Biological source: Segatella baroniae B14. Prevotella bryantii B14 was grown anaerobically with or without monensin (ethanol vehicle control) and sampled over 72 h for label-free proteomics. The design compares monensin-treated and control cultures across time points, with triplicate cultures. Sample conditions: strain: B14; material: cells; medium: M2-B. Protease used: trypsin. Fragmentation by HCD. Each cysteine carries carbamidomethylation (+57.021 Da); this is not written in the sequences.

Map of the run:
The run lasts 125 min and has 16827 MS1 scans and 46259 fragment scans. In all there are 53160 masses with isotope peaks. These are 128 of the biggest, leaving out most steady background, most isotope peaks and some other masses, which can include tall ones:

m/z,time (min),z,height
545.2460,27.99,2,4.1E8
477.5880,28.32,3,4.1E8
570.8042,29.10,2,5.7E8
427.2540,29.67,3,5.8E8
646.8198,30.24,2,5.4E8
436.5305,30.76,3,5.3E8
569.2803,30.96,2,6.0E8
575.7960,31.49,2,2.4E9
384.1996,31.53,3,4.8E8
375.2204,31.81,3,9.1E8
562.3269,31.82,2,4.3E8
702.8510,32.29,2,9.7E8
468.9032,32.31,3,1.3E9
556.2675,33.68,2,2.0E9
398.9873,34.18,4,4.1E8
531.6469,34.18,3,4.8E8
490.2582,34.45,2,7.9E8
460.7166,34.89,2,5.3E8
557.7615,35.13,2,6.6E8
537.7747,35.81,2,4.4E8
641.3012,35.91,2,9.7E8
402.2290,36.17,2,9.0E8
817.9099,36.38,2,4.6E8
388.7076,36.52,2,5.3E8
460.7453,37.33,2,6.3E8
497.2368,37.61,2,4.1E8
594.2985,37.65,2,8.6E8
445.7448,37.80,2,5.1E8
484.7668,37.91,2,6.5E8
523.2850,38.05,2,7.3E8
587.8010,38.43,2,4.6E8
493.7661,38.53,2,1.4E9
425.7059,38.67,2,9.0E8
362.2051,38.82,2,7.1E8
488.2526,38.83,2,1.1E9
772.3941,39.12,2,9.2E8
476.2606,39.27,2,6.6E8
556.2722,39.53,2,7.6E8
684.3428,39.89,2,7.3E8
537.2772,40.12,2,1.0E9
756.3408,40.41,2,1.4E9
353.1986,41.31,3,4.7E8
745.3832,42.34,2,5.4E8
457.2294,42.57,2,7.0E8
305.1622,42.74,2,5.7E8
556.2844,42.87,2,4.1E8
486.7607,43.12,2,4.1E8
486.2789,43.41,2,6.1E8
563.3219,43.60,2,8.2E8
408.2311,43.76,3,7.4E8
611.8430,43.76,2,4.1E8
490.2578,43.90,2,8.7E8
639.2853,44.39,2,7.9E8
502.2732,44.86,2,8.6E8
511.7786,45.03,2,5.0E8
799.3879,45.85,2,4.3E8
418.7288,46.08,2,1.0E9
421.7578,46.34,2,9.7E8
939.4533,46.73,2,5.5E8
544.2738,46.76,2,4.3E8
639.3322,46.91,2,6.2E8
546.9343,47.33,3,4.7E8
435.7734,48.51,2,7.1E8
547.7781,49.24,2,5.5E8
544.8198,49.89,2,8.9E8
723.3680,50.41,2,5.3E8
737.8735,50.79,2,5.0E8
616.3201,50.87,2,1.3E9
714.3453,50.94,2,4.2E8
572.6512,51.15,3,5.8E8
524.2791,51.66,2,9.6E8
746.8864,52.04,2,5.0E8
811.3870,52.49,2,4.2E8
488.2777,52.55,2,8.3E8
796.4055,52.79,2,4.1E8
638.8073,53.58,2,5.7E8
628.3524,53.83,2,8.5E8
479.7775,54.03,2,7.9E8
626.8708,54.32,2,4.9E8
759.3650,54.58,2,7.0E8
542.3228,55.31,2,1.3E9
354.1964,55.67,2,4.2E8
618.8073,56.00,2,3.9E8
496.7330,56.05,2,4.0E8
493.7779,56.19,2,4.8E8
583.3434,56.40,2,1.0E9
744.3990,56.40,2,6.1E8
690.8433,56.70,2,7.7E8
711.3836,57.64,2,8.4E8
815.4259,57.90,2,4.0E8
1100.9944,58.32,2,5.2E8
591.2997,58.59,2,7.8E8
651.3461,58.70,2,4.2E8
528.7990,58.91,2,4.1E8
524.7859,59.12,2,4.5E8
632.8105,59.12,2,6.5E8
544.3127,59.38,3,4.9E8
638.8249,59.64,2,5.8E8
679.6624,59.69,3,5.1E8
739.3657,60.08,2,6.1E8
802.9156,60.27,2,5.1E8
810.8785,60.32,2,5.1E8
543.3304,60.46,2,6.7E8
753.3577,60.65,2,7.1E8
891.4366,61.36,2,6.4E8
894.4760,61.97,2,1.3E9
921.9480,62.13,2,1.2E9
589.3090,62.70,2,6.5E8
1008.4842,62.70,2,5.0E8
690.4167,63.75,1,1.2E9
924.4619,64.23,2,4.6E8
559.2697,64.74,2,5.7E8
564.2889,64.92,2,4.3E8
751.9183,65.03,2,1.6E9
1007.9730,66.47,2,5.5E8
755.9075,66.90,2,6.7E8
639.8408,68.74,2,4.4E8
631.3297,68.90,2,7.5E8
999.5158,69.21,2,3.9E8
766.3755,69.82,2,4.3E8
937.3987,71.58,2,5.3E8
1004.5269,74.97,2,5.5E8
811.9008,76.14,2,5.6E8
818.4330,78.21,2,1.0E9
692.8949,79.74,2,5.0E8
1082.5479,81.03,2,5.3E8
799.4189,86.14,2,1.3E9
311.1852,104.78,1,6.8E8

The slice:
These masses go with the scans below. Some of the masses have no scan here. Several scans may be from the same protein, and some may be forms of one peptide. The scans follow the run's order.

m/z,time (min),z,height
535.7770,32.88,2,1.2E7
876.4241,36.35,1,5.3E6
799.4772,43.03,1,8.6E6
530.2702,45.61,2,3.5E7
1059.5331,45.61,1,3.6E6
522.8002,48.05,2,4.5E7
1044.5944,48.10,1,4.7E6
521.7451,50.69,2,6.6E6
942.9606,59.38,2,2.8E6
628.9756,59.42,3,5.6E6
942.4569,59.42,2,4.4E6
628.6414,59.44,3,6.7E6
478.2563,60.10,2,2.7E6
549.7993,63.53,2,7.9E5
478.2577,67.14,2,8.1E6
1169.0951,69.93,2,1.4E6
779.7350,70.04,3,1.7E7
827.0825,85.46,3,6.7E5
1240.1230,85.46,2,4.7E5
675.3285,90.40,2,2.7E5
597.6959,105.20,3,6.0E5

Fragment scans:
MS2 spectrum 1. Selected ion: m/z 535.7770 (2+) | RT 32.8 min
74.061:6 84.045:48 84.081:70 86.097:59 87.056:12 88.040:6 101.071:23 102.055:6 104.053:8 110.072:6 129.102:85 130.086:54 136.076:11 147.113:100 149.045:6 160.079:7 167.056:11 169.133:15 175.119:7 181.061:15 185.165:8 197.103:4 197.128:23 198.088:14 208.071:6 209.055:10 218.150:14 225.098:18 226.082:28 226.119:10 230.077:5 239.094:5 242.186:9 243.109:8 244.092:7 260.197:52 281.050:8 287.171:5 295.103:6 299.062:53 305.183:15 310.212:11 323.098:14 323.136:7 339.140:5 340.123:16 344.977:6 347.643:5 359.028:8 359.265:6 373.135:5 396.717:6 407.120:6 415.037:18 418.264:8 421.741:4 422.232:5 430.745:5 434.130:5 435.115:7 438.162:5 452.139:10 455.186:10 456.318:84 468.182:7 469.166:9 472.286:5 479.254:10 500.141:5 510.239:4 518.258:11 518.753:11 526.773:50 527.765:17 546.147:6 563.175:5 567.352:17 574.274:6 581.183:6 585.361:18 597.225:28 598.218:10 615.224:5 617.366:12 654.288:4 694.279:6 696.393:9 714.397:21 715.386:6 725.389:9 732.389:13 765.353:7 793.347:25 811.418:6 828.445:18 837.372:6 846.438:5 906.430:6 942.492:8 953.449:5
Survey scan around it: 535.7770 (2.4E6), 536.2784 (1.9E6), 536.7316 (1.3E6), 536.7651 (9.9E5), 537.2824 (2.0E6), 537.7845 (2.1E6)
Top hit: QNNEEPVIK
Conf.: 99%
Source protein: Cytosol non-specific dipeptidase (pepD, D8DT68, Segatella baroniae)
Marked peaks: 84.045 immonium E-H2O | 84.081 immonium K-NH3 | 86.097 immonium L/I | 87.056 immonium N | 101.071 a1 | 102.055 immonium E | 129.102 y1-H2O | 130.086 y1-NH3 | 147.113 y1 | 169.133 internal PV-CO | 197.128 internal PV | 225.098 b2-H2O | 226.082 b2-NH3 | 242.186 y2-H2O | 243.109 b2 | 244.092 internal NE | 260.197 y2 | 310.212 internal PVI | 339.140 b3-H2O | 340.123 b3-NH3 | 359.265 y3 | 373.135 internal NEE | 456.318 y4 | 468.182 b4-H2O | 469.166 b4-NH3 | 526.773 precursor-H2O++ | 567.352 y5-H2O | 585.361 y5 | 597.225 b5-H2O | 694.279 b6-H2O | 696.393 y6-H2O | 714.397 y6 | 793.347 b7-H2O | 811.418 y7-NH3 | 828.445 y7 | 906.430 b8-H2O | 942.492 y8

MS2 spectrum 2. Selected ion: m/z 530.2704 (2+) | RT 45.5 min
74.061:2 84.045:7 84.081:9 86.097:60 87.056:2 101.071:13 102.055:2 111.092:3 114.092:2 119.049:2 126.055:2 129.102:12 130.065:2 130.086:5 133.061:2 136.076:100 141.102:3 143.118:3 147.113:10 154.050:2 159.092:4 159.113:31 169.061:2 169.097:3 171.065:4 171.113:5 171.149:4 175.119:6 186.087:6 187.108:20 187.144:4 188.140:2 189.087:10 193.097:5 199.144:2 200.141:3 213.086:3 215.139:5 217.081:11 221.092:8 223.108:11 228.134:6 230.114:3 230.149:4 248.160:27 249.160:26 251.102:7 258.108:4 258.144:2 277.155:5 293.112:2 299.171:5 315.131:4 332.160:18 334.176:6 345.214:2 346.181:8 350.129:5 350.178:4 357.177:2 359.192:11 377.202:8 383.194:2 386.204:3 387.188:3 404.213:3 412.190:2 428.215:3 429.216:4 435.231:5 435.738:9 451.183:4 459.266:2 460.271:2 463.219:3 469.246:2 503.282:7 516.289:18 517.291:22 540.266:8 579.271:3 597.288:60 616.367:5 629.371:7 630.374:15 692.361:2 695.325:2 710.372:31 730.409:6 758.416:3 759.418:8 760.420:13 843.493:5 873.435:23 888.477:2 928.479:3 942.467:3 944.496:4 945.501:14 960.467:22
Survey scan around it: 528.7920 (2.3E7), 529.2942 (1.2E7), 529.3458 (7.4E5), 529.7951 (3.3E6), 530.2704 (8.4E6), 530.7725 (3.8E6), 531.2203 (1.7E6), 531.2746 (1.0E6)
Top hit: VSYIGYETK
Conf.: 99%
Source protein: OmpA-related protein (PBR_2166, D8DWT8, Segatella baroniae)
Marked peaks: 74.061 immonium T | 84.045 immonium E-H2O | 84.081 immonium K-NH3 | 86.097 immonium L/I | 102.055 immonium E | 129.102 y1-H2O | 130.086 y1-NH3 | 136.076 immonium Y | 147.113 y1 | 159.113 a2 | 169.097 b2-H2O | 187.108 b2 | 193.097 internal GY-CO | 221.092 internal GY | 223.108 internal SY-CO | 230.149 y2-H2O | 248.160 y2 | 249.160 internal YI-CO | 251.102 internal SY | 277.155 internal YI | 293.112 internal YE | 332.160 b3-H2O | 334.176 internal YIG | 359.192 y3-H2O | 377.202 y3 | 428.215 y7-H2O++ | 451.183 internal GYET | 463.219 internal IGYE | 540.266 y4 | 579.271 y5-H2O | 597.288 y5 | 692.361 y6-H2O | 710.372 y6 | 873.435 y7 | 960.467 y8
Probably co-isolated: IGQEIGLGNR (2+), giving 171.113 b2 | 175.119 y1 | 299.171 b3 | 346.181 y3 | 459.266 y4 | 516.289 y5 | 629.371 y6 | 758.416 y7

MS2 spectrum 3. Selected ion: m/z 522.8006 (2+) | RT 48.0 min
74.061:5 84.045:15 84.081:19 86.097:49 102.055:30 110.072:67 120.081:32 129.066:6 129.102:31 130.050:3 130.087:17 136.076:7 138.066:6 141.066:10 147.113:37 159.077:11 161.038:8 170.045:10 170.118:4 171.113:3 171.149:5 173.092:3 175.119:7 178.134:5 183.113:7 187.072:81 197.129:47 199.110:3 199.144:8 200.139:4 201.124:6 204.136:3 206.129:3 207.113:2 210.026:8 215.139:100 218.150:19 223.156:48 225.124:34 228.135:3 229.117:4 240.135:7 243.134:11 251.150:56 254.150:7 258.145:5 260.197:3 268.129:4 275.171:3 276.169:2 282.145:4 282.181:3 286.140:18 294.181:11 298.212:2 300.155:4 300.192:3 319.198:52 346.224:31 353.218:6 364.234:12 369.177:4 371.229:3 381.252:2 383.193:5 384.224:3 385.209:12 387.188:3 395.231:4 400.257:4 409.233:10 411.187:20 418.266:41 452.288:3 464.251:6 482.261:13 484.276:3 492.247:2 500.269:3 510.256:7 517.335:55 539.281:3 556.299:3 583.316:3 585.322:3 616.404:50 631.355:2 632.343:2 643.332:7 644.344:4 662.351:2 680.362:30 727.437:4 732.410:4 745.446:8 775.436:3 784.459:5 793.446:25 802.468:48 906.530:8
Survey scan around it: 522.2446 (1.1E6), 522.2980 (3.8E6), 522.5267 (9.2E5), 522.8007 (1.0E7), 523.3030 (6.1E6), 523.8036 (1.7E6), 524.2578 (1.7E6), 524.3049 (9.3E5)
Top hit: ELGEVVVTAK
Conf.: 99%
Source protein: OmpA-related protein (PBR_2166, D8DWT8, Segatella baroniae)
Marked peaks: 74.061 immonium T | 84.045 immonium E-H2O | 84.081 immonium K-NH3 | 86.097 immonium L/I | 102.055 a1 | 129.102 y1-H2O | 130.087 y1-NH3 | 147.113 y1 | 159.077 internal GE-CO | 171.113 internal LG | 171.149 internal VV-CO | 173.092 internal TA | 187.072 internal GE | 199.144 internal VV | 200.139 y2-H2O | 201.124 y2-NH3 | 215.139 a2 | 218.150 y2 | 225.124 b2-H2O | 229.117 internal EV | 243.134 b2 | 268.129 internal GEV-H2O | 282.145 b3-H2O | 286.140 internal GEV | 298.212 internal VVV | 300.155 b3 | 300.192 y6-NH3++ | 319.198 y3 | 371.229 internal VVTA | 385.209 internal GEVV | 400.257 y4-H2O | 411.187 b4-H2O | 418.266 y4 | 510.256 b5-H2O | 517.335 y5 | 616.404 y6 | 727.437 y7-H2O | 745.446 y7 | 784.459 y8-H2O | 802.468 y8

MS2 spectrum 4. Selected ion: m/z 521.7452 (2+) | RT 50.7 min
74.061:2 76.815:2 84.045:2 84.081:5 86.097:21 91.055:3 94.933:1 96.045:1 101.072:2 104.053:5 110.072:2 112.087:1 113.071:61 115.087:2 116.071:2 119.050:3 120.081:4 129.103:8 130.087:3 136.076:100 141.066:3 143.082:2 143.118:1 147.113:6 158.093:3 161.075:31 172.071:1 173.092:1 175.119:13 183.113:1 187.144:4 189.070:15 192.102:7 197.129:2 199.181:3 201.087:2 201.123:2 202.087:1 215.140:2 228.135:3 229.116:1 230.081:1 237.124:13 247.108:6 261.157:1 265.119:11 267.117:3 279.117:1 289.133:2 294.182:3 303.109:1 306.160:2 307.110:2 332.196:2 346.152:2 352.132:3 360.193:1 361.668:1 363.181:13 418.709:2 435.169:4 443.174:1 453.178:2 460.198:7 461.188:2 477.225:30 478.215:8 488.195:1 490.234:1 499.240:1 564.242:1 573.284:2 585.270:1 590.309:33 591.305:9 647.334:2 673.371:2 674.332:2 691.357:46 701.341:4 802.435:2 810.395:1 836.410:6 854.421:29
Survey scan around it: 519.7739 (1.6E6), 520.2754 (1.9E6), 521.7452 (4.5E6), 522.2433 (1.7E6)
Top hit: GMYTINGMR
Conf.: 99%
Source protein: OmpA-related protein (PBR_2166, D8DWT8, Segatella baroniae)
Marked peaks: 74.061 immonium T | 86.097 immonium L/I | 104.053 immonium M | 112.087 immonium R-NH3 | 136.076 immonium Y | 158.093 y1-NH3 | 161.075 a2 | 172.071 internal NG | 175.119 y1 | 187.144 internal TI-CO | 189.070 b2 | 197.129 internal TI-H2O | 215.140 internal TI | 228.135 internal IN | 237.124 internal YT-CO | 247.108 internal YT-H2O | 265.119 internal YT | 289.133 y2-NH3 | 306.160 y2 | 346.152 y3-NH3 | 352.132 b3 | 363.181 y3 | 418.709 y7-H2O++ | 435.169 b4-H2O | 453.178 b4 | 460.198 y4-NH3 | 477.225 y4 | 573.284 y5-NH3 | 590.309 y5 | 674.332 y6-NH3 | 691.357 y6 | 836.410 y7-H2O | 854.421 y7

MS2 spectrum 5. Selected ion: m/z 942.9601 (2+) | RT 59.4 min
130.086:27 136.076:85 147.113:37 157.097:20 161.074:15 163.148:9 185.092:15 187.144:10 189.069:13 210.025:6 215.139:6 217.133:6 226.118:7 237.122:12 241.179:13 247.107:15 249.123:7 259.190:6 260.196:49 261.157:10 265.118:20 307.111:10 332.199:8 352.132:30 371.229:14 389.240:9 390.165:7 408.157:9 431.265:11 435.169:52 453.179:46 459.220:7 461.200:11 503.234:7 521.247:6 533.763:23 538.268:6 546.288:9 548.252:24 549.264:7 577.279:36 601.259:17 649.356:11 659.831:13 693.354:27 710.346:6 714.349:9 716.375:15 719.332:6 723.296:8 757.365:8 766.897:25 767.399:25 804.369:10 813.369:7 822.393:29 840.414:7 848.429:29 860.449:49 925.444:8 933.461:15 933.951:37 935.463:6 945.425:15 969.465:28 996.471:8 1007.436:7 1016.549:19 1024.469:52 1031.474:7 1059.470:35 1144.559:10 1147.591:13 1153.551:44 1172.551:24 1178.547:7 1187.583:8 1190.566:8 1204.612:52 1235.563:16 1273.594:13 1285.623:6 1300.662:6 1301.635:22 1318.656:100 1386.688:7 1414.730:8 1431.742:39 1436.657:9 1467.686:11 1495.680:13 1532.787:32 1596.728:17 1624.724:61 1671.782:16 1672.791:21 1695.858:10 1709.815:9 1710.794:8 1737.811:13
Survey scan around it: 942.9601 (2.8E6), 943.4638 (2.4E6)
Top hit: GMYTINGMRPGGPYEIK selected as M+1
Conf.: 99%
Source protein: OmpA-related protein (PBR_2166, D8DWT8, Segatella baroniae)
Marked peaks: 130.086 y1-NH3 | 136.076 immonium Y | 147.113 y1 | 161.074 a2 | 187.144 internal TI-CO | 189.069 b2 | 215.139 internal TI | 237.122 internal YT-CO | 247.107 internal YT-H2O | 260.196 y2 | 265.118 internal YT | 352.132 b3 | 371.229 y3-H2O | 389.240 y3 | 390.165 internal PYE | 435.169 b4-H2O | 453.179 b4 | 548.252 b5-H2O | 601.259 internal PGGPYE | 649.356 y5 | 659.831 y12++ | 716.375 y13++ | 766.897 y14++ | 767.399 y14++ iso1 | 848.429 y15++ | 860.449 y8 | 933.461 precursor-H2O++ | 933.951 precursor-NH3++ | 996.471 a9 | 1007.436 b9-NH3 | 1016.549 y9 | 1024.469 b9 | 1147.591 y10 | 1178.547 b11 | 1187.583 y11-NH3 | 1204.612 y11 | 1235.563 b12 | 1301.635 y12-NH3 | 1318.656 y12 | 1431.742 y13 | 1467.686 a14 | 1495.680 b14 | 1532.787 y14 | 1596.728 a15 | 1624.724 b15 | 1695.858 y15 | 1709.815 a16 | 1737.811 b16

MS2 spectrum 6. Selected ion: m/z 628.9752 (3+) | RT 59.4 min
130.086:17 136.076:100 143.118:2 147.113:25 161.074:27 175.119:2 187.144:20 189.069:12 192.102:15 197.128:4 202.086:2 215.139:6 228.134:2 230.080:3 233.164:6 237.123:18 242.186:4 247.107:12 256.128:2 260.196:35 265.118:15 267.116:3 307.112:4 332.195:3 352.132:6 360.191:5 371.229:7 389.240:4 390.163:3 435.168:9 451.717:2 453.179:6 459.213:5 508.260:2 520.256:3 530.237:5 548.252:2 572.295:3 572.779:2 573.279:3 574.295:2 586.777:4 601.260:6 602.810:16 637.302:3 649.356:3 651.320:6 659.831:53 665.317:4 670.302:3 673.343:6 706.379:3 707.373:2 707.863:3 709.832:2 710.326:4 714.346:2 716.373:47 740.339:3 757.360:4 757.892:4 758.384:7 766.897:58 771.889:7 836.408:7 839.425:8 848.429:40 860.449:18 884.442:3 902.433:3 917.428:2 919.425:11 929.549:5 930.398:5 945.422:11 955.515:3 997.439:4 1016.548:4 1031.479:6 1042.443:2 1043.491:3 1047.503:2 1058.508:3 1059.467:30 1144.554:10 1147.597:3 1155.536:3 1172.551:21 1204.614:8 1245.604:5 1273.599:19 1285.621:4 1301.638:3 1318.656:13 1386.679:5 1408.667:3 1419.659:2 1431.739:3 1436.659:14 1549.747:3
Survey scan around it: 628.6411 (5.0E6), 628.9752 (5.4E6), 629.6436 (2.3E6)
Top hit: GMYTINGMRPGGPYEIK selected as M+1
Conf.: 99%
Source protein: OmpA-related protein (PBR_2166, D8DWT8, Segatella baroniae)
Marked peaks: 130.086 y1-NH3 | 136.076 immonium Y | 147.113 y1 | 161.074 a2 | 187.144 internal TI-CO | 189.069 b2 | 197.128 internal TI-H2O | 215.139 internal TI | 228.134 internal IN | 237.123 internal YT-CO | 242.186 y2-H2O | 247.107 internal YT-H2O | 260.196 y2 | 265.118 internal YT | 352.132 b3 | 371.229 y3-H2O | 389.240 y3 | 390.163 internal PYE | 435.168 b4-H2O | 453.179 b4 | 459.213 internal NGMR | 548.252 b5-H2O | 574.295 y10++ | 601.260 internal PGGPYE | 602.810 y11++ | 649.356 y5 | 651.320 y12-NH3++ | 659.831 y12++ | 706.379 y6 | 707.373 y13-H2O++ | 707.863 y13-NH3++ | 716.373 y13++ | 757.892 y14-H2O++ | 758.384 y14-NH3++ | 766.897 y14++ | 839.425 y15-H2O++ | 848.429 y15++ | 860.449 y8 | 1016.548 y9 | 1147.597 y10 | 1204.614 y11 | 1301.638 y12-NH3 | 1318.656 y12 | 1431.739 y13

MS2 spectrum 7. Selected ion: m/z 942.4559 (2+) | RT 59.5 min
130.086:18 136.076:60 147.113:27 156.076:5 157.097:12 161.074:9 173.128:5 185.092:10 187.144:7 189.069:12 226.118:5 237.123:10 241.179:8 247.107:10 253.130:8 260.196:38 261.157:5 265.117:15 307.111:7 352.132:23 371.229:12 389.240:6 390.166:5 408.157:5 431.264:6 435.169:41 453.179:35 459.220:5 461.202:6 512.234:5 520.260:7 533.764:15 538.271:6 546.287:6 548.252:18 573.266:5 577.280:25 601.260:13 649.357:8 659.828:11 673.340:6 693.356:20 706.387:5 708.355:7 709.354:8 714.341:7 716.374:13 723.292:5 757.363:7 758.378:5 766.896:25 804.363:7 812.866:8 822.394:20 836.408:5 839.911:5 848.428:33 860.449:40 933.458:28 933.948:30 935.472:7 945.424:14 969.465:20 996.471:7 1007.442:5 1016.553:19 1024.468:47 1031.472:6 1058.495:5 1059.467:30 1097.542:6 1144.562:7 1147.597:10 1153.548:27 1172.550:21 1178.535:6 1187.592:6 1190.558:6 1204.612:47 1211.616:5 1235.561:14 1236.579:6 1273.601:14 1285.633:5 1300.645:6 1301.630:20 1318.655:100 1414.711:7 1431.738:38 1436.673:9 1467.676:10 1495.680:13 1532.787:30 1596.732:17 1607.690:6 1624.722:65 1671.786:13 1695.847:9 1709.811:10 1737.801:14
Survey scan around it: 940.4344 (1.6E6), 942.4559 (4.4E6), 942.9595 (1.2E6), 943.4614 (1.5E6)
Against scan 4, this peptide measures about 841.42 Da heavier. Shared peaks include scan 4's b2, b3 and b4. Moved by the same mass: scan 4's y1 to 1016.553 (y9 here), y2 to 1147.597 (y10 here), y3 to 1204.612 (y11 here), y4 to 1318.655 (y12 here), y5 to 1431.738 (y13 here).
Top hit: GMYTINGMRPGGPYEIK
Conf.: 99%
Source protein: OmpA-related protein (PBR_2166, D8DWT8, Segatella baroniae)
Marked peaks: 130.086 y1-NH3 | 136.076 immonium Y | 147.113 y1 | 161.074 a2 | 189.069 b2 | 237.123 internal YT-CO | 247.107 internal YT-H2O | 260.196 y2 | 265.117 internal YT | 352.132 b3 | 371.229 y3-H2O | 389.240 y3 | 390.166 internal PYE | 435.169 b4-H2O | 453.179 b4 | 548.252 b5-H2O | 601.260 internal PGGPYE | 649.357 y5 | 659.828 y12++ | 716.374 y13++ | 758.378 y14-NH3++ | 766.896 y14++ | 812.866 b15++ | 839.911 y15-NH3++ | 848.428 y15++ | 860.449 y8 | 933.458 precursor-H2O++ | 933.948 precursor-NH3++ | 996.471 a9 | 1007.442 b9-NH3 | 1016.553 y9 | 1024.468 b9 | 1147.597 y10 | 1178.535 b11 | 1187.592 y11-NH3 | 1204.612 y11 | 1235.561 b12 | 1300.645 y12-H2O | 1301.630 y12-NH3 | 1318.655 y12 | 1414.711 y13-NH3 | 1431.738 y13 | 1467.676 a14 | 1495.680 b14 | 1532.787 y14 | 1596.732 a15 | 1607.690 b15-NH3 | 1624.722 b15 | 1695.847 y15 | 1709.811 a16 | 1737.801 b16

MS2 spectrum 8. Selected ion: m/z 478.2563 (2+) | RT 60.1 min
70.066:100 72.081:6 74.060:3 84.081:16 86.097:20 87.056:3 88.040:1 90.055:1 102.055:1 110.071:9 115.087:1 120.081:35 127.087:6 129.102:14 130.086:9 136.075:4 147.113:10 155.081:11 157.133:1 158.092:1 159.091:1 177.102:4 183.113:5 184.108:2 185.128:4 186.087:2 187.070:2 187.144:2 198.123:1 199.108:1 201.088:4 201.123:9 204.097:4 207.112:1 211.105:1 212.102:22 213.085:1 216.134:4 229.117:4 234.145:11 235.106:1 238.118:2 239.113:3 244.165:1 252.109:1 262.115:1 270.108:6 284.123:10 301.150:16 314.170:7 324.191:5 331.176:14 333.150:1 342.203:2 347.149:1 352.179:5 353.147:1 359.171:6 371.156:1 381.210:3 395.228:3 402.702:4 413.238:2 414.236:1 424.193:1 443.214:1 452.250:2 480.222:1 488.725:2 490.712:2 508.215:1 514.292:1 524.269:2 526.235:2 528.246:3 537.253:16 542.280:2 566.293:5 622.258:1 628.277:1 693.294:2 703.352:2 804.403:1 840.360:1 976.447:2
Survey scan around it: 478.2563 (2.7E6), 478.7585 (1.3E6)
Top hit: EVLAEIPNA
Conf.: 99%
Source protein: Cytosol non-specific dipeptidase (pepD, D8DT68, Segatella baroniae)
Marked peaks: 70.066 immonium P | 72.081 immonium V | 86.097 immonium L/I | 87.056 immonium N | 90.055 y1 | 102.055 a1 | 186.087 y2-H2O | 187.070 y2-NH3 | 201.123 a2 | 204.097 y2 | 211.105 b2-H2O | 229.117 b2 | 284.123 y3-NH3 | 301.150 y3 | 314.170 internal LAE | 324.191 b3-H2O | 342.203 b3 | 395.228 b4-H2O | 413.238 b4 | 414.236 y4 | 524.269 b5-H2O | 542.280 b5

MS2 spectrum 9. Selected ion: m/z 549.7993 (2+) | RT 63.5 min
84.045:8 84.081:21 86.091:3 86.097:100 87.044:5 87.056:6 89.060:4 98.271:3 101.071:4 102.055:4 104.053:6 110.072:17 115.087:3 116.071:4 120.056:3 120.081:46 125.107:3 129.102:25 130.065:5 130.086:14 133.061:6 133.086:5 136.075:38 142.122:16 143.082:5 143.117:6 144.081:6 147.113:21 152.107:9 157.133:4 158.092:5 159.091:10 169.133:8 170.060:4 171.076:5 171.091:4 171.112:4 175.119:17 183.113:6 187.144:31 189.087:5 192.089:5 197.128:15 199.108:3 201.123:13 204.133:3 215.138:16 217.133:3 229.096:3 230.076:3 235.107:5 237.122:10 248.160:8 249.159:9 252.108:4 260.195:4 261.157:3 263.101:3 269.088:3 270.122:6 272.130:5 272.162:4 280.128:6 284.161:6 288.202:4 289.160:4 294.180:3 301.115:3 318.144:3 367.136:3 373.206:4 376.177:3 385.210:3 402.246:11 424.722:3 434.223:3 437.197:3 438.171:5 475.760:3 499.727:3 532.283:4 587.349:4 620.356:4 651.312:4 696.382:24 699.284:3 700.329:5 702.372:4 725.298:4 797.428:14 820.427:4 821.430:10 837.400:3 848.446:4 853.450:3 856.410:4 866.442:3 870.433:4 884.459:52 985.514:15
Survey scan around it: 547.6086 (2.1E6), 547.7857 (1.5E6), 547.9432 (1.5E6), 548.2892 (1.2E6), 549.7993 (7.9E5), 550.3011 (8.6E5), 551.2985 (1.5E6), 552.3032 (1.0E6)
Top hit: LTSTFFLNR
Conf.: 99%
Source protein: tRNA (guanine-N(7)-)-methyltransferase (trmB, D8DVJ9, Segatella baroniae)
Marked peaks: 86.097 immonium L/I | 87.056 immonium N | 120.081 immonium F | 158.092 y1-NH3 | 171.076 internal TS-H2O | 175.119 y1 | 187.144 a2 | 189.087 internal TS | 197.128 b2-H2O | 215.138 b2 | 261.157 internal FL | 284.161 b3-H2O | 289.160 y2 | 385.210 b4-H2O | 402.246 y3 | 434.223 y7-NH3++ | 696.382 y5 | 797.428 y6 | 866.442 y7-H2O | 884.459 y7 | 985.514 y8

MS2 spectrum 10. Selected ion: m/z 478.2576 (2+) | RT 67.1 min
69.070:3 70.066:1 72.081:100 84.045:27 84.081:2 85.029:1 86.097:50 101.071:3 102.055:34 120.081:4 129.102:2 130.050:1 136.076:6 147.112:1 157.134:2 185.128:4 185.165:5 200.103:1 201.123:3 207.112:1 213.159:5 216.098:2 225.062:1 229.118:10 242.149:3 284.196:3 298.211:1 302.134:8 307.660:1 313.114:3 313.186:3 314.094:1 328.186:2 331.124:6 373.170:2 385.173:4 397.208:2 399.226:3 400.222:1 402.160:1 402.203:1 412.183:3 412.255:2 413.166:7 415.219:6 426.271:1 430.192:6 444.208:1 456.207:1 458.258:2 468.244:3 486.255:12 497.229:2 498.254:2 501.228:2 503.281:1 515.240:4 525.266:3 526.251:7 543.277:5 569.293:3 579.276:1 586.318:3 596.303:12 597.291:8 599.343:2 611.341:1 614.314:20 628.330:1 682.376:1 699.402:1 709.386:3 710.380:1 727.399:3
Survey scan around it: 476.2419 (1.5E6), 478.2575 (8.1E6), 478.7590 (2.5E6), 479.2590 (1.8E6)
Top hit: EVLAEIPNA
Conf.: 80%
Close rivals: another sequence or form (confidence 20%)
Source protein: Cytosol non-specific dipeptidase (pepD, D8DT68, Segatella baroniae), if the peptide is right
Marked peaks: 70.066 immonium P | 72.081 immonium V | 84.045 immonium E-H2O | 86.097 immonium L/I | 102.055 a1 | 157.134 internal LA-CO | 185.128 internal LA | 185.165 internal VL-CO | 201.123 a2 | 213.159 internal VL | 229.118 b2 | 284.196 internal VLA | 397.208 y4-NH3 | 525.266 y5-H2O | 526.251 y5-NH3 | 543.277 y5 | 596.303 y6-H2O | 597.291 y6-NH3 | 614.314 y6 | 709.386 y7-H2O | 710.380 y7-NH3 | 727.399 y7

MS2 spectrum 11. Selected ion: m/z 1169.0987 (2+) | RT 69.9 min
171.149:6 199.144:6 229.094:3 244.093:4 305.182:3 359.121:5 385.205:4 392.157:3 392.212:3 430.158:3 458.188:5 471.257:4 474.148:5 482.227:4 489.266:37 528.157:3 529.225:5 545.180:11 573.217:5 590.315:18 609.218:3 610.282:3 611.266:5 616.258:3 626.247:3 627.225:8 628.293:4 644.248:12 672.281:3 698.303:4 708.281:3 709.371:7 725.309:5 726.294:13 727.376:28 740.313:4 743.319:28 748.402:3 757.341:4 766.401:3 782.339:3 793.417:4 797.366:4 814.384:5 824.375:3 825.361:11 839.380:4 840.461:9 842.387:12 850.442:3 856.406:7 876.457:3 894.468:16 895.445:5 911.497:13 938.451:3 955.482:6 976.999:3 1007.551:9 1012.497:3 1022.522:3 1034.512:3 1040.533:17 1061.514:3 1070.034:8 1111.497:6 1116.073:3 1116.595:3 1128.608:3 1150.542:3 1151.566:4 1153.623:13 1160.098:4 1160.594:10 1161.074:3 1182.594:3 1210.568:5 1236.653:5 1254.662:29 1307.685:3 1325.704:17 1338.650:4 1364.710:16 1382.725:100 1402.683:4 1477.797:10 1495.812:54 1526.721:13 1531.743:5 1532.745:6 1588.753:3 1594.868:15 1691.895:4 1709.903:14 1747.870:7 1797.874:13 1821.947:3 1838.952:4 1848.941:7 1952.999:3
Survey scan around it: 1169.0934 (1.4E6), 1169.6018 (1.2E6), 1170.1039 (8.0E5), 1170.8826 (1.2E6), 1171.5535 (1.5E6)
Top hit: VVADNEDVIGATIEAIHTPSGTK
Conf.: 99%
Source protein: OmpA-related protein (PBR_2166, D8DWT8, Segatella baroniae)
Marked peaks: 171.149 a2 | 199.144 b2 | 244.093 internal NE | 305.182 y3 | 359.121 internal DNE | 385.205 b4 | 392.212 y4 | 430.158 internal ADNE | 458.188 internal NEDV | 471.257 y5-H2O | 474.148 internal DNED | 482.227 b5-NH3 | 489.266 y5 | 590.315 y6 | 610.282 b6-H2O | 611.266 b6-NH3 | 628.293 b6 | 709.371 y7-H2O | 725.309 b7-H2O | 726.294 b7-NH3 | 727.376 y7 | 743.319 b7 | 748.402 y15++ | 824.375 b8-H2O | 825.361 b8-NH3 | 840.461 y8 | 842.387 b8 | 894.468 y9-NH3 | 911.497 y9 | 938.451 b9-NH3 | 955.482 b9 | 976.999 y19++ | 1012.497 b10 | 1022.522 y10-H2O | 1034.512 y20++ | 1040.533 y10 | 1061.514 y21-NH3++ | 1070.034 y21++ | 1153.623 y11 | 1160.098 precursor-H2O++ | 1160.594 precursor-NH3++ | 1236.653 y12-H2O | 1254.662 y12 | 1307.685 y13-H2O | 1325.704 y13 | 1364.710 y14-H2O | 1382.725 y14 | 1477.797 y15-H2O | 1495.812 y15 | 1594.868 y16 | 1691.895 y17-H2O | 1709.903 y17 | 1747.870 b17 | 1821.947 y18-NH3 | 1838.952 y18 | 1848.941 b18 | 1952.999 y19

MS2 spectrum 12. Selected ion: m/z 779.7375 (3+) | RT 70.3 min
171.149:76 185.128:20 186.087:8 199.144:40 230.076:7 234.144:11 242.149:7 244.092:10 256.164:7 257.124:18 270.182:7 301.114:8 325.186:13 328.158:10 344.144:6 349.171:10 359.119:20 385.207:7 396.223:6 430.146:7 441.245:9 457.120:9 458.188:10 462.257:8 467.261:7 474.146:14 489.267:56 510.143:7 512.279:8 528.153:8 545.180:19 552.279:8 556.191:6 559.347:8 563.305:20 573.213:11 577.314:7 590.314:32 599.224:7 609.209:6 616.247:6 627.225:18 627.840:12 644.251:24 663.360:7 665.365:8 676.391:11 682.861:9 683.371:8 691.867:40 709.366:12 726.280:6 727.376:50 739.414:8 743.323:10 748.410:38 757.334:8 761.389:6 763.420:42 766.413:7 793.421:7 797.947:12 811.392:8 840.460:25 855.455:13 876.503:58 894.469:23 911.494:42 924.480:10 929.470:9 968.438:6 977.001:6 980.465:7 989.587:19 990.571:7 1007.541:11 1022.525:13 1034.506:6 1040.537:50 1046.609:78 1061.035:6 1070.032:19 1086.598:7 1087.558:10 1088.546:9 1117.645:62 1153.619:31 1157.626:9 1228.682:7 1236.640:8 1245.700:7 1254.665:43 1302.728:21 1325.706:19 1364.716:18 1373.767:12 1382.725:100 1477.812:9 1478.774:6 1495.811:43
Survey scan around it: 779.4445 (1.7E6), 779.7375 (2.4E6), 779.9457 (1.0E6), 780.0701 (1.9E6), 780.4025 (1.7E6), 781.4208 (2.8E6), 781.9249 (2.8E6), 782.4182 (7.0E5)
Same neutral mass as scan 11, at another charge and at about the same time. The peaks in common include that scan's y12, y13, y14, y15, y15++, y19++, y20++ and y21++.
Top hit: VVADNEDVIGATIEAIHTPSGTK
Conf.: 99%
Source protein: OmpA-related protein (PBR_2166, D8DWT8, Segatella baroniae)
Marked peaks: 171.149 a2 | 199.144 b2 | 230.076 internal DN | 242.149 internal IGA | 244.092 internal NE | 270.182 b3 | 301.114 internal ADN | 344.144 internal EDV | 359.119 internal DNE | 385.207 b4 | 458.188 internal NEDV | 474.146 internal DNED | 489.267 y5 | 577.314 y11++ | 590.314 y6 | 627.840 y12++ | 663.360 y13++ | 682.861 y14-H2O++ | 691.867 y14++ | 709.366 y7-H2O | 727.376 y7 | 743.323 b7 | 748.410 y15++ | 797.947 y16++ | 840.460 y8 | 855.455 y17++ | 894.469 y9-NH3 | 911.494 y9 | 977.001 y19++ | 1022.525 y10-H2O | 1034.506 y20++ | 1040.537 y10 | 1061.035 y21-H2O++ | 1070.032 y21++ | 1153.619 y11 | 1254.665 y12 | 1325.706 y13 | 1364.716 y14-H2O | 1382.725 y14 | 1477.812 y15-H2O | 1478.774 y15-NH3 | 1495.811 y15
Probably co-isolated: LAAGQAGIISLTLDSK (2+), giving 185.128 b2 | 234.144 y2 | 256.164 b3 | 349.171 y3 | 441.245 b5 | 462.257 y4 | 512.279 b6 | 563.305 y5 | 676.391 y6 | 763.420 y7 | 876.503 y8 | 989.587 y9 | 1046.609 y10 | 1117.645 y11 | 1245.700 y12 | 1302.728 y13 | 1373.767 y14

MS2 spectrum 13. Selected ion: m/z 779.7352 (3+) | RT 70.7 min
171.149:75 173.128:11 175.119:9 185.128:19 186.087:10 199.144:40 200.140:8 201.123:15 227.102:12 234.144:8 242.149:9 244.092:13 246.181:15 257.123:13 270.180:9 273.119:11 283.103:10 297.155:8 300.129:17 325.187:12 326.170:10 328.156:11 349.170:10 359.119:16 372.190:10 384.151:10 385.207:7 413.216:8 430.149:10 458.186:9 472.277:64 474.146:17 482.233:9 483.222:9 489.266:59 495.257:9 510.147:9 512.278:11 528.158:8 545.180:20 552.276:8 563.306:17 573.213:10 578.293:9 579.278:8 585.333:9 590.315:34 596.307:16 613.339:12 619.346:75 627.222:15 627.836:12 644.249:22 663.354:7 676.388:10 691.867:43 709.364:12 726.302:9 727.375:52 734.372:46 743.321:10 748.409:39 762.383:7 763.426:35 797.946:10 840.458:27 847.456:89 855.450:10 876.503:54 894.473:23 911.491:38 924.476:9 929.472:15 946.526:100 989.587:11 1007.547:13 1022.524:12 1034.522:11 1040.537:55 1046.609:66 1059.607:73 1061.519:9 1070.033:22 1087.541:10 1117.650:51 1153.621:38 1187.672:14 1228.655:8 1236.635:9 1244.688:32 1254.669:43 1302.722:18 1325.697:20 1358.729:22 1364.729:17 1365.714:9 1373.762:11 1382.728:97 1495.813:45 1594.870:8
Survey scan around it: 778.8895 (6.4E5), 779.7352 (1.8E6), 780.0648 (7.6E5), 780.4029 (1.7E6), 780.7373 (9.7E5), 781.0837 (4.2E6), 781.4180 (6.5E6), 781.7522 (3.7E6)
The same neutral mass as scan 11, at another charge. Shared peaks include scan 11's y12, y13, y14, y15, y15++, y16, y20++ and y21++.
Top hit: VVADNEDVIGATIEAIHTPSGTK
Conf.: 99%
Source protein: OmpA-related protein (PBR_2166, D8DWT8, Segatella baroniae)
Marked peaks: 171.149 a2 | 185.128 internal AI | 199.144 b2 | 242.149 internal IGA | 244.092 internal NE | 270.180 b3 | 359.119 internal DNE | 385.207 b4 | 458.186 internal NEDV | 474.146 internal DNED | 489.266 y5 | 590.315 y6 | 627.836 y12++ | 663.354 y13++ | 691.867 y14++ | 709.364 y7-H2O | 726.302 b7-NH3 | 727.375 y7 | 743.321 b7 | 748.409 y15++ | 797.946 y16++ | 840.458 y8 | 855.450 y17++ | 894.473 y9-NH3 | 911.491 y9 | 1022.524 y10-H2O | 1034.522 y20++ | 1040.537 y10 | 1061.519 y21-NH3++ | 1070.033 y21++ | 1087.541 b22-NH3++ | 1153.621 y11 | 1254.669 y12 | 1325.697 y13 | 1364.729 y14-H2O | 1365.714 y14-NH3 | 1382.728 y14 | 1495.813 y15 | 1594.870 y16
Probably co-isolated: VTNGQLVIDFPEVK (2+), giving 201.123 b2 | 246.181 y2 | 372.190 b4 | 472.277 y4 | 619.346 y5 | 734.372 y6 | 847.456 y7 | 946.526 y8 | 1059.607 y9 | 1187.672 y10 | 1244.688 y11 | 1358.729 y12

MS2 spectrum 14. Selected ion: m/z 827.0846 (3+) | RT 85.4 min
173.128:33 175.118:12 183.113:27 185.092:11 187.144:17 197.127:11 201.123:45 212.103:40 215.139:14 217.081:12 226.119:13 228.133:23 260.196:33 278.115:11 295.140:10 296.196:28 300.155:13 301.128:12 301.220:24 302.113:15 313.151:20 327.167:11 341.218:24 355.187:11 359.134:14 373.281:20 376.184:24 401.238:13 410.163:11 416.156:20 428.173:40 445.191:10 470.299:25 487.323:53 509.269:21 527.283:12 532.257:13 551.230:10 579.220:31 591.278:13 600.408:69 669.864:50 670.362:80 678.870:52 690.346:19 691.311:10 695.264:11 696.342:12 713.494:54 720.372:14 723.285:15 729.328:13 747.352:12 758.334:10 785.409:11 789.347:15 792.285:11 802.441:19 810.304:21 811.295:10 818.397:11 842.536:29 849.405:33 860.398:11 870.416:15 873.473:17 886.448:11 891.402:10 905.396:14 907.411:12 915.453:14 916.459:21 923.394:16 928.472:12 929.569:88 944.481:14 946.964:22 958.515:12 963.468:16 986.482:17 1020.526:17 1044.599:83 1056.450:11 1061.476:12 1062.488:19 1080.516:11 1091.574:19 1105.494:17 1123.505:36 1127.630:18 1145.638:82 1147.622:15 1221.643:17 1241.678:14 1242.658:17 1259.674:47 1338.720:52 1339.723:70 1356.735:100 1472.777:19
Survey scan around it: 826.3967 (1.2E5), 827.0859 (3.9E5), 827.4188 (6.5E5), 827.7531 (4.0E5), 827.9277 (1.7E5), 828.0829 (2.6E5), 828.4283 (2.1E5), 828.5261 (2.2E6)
Top hit: VTLSGSYGGWDPNTDSEILNLLK
Conf.: 99%
Source protein: Cytosol non-specific dipeptidase (pepD, D8DT68, Segatella baroniae)
Marked peaks: 173.128 a2 | 183.113 b2-H2O | 187.144 y3++ | 197.127 internal TL-H2O | 201.123 b2 | 212.103 internal PN | 215.139 internal TL | 217.081 internal TD | 228.133 internal LN | 260.196 y2 | 278.115 internal YGG | 295.140 internal PNT-H2O | 296.196 b3-H2O | 301.128 internal GGW | 302.113 internal WD | 313.151 internal PNT | 341.218 internal ILN | 359.134 internal GWD | 373.281 y3 | 401.238 b4 | 416.156 internal GGWD | 445.191 internal DSEI | 470.299 y4-NH3 | 487.323 y4 | 527.283 b6-H2O | 600.408 y5 | 669.864 y12-H2O++ | 670.362 y12-NH3++ | 678.870 y12++ | 690.346 b7-H2O | 713.494 y6 | 842.536 y7 | 886.448 y16++ | 929.569 y8 | 1044.599 y9 | 1105.494 b11-H2O | 1123.505 b11 | 1127.630 y10-H2O | 1145.638 y10 | 1241.678 y11-H2O | 1242.658 y11-NH3 | 1259.674 y11 | 1338.720 y12-H2O | 1339.723 y12-NH3 | 1356.735 y12

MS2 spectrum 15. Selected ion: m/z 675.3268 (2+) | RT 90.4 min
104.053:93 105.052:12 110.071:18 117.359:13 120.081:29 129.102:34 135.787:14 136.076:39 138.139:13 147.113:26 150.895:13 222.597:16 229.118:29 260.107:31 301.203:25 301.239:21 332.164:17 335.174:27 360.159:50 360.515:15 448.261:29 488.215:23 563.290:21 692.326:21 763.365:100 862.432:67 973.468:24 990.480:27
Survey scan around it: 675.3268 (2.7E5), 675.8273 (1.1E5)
Top hit: unidentified

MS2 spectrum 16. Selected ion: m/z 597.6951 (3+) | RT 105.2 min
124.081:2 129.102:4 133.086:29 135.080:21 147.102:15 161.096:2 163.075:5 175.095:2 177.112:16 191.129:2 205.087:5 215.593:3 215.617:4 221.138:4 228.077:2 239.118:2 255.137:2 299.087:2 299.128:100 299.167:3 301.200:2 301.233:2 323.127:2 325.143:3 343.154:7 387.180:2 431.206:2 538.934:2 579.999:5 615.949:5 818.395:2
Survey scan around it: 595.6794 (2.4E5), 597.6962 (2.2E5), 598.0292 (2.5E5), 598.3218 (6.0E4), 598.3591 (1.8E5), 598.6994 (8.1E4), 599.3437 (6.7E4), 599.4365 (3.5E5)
Top hit: unidentified

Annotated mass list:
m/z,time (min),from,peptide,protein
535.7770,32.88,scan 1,QNNEEPVIK,pepD
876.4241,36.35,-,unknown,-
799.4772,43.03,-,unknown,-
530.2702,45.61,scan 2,VSYIGYETK,OmpA-related protein (D8DWT8)
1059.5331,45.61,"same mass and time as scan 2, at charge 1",VSYIGYETK,OmpA-related protein (D8DWT8)
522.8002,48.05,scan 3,ELGEVVVTAK,OmpA-related protein (D8DWT8)
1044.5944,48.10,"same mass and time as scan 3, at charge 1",ELGEVVVTAK,OmpA-related protein (D8DWT8)
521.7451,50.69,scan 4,GMYTINGMR,OmpA-related protein (D8DWT8)
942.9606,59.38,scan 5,GMYTINGMRPGGPYEIK selected as M+1,OmpA-related protein (D8DWT8)
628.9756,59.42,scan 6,GMYTINGMRPGGPYEIK selected as M+1,OmpA-related protein (D8DWT8)
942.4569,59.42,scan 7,GMYTINGMRPGGPYEIK,OmpA-related protein (D8DWT8)
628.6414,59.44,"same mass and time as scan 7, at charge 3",GMYTINGMRPGGPYEIK,OmpA-related protein (D8DWT8)
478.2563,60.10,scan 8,EVLAEIPNA,pepD
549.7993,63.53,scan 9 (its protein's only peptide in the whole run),LTSTFFLNR,trmB (rests on one peptide)
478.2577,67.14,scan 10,EVLAEIPNA (uncertain),"pepD, if the peptide is right"
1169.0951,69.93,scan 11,VVADNEDVIGATIEAIHTPSGTK,OmpA-related protein (D8DWT8)
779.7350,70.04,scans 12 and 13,VVADNEDVIGATIEAIHTPSGTK,OmpA-related protein (D8DWT8)
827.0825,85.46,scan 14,VTLSGSYGGWDPNTDSEILNLLK,pepD
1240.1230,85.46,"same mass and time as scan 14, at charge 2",VTLSGSYGGWDPNTDSEILNLLK,pepD
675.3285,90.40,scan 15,unknown,-
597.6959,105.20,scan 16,unknown,-

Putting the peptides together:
- Scans 1, 8 and 14: 3 peptides of Cytosol non-specific dipeptidase (pepD, D8DT68, Segatella baroniae). These scans cover residues 390-412, 418-426 and 477-485 of its 485 residues. Scan 10 may belong here too.
- Scans 2, 3, 4, 5, 6, 7, 11, 12 and 13: 5 peptides of OmpA-related protein (PBR_2166, D8DWT8, Segatella baroniae). These scans cover residues 32-54, 63-88 and 113-122 of its 1089 residues.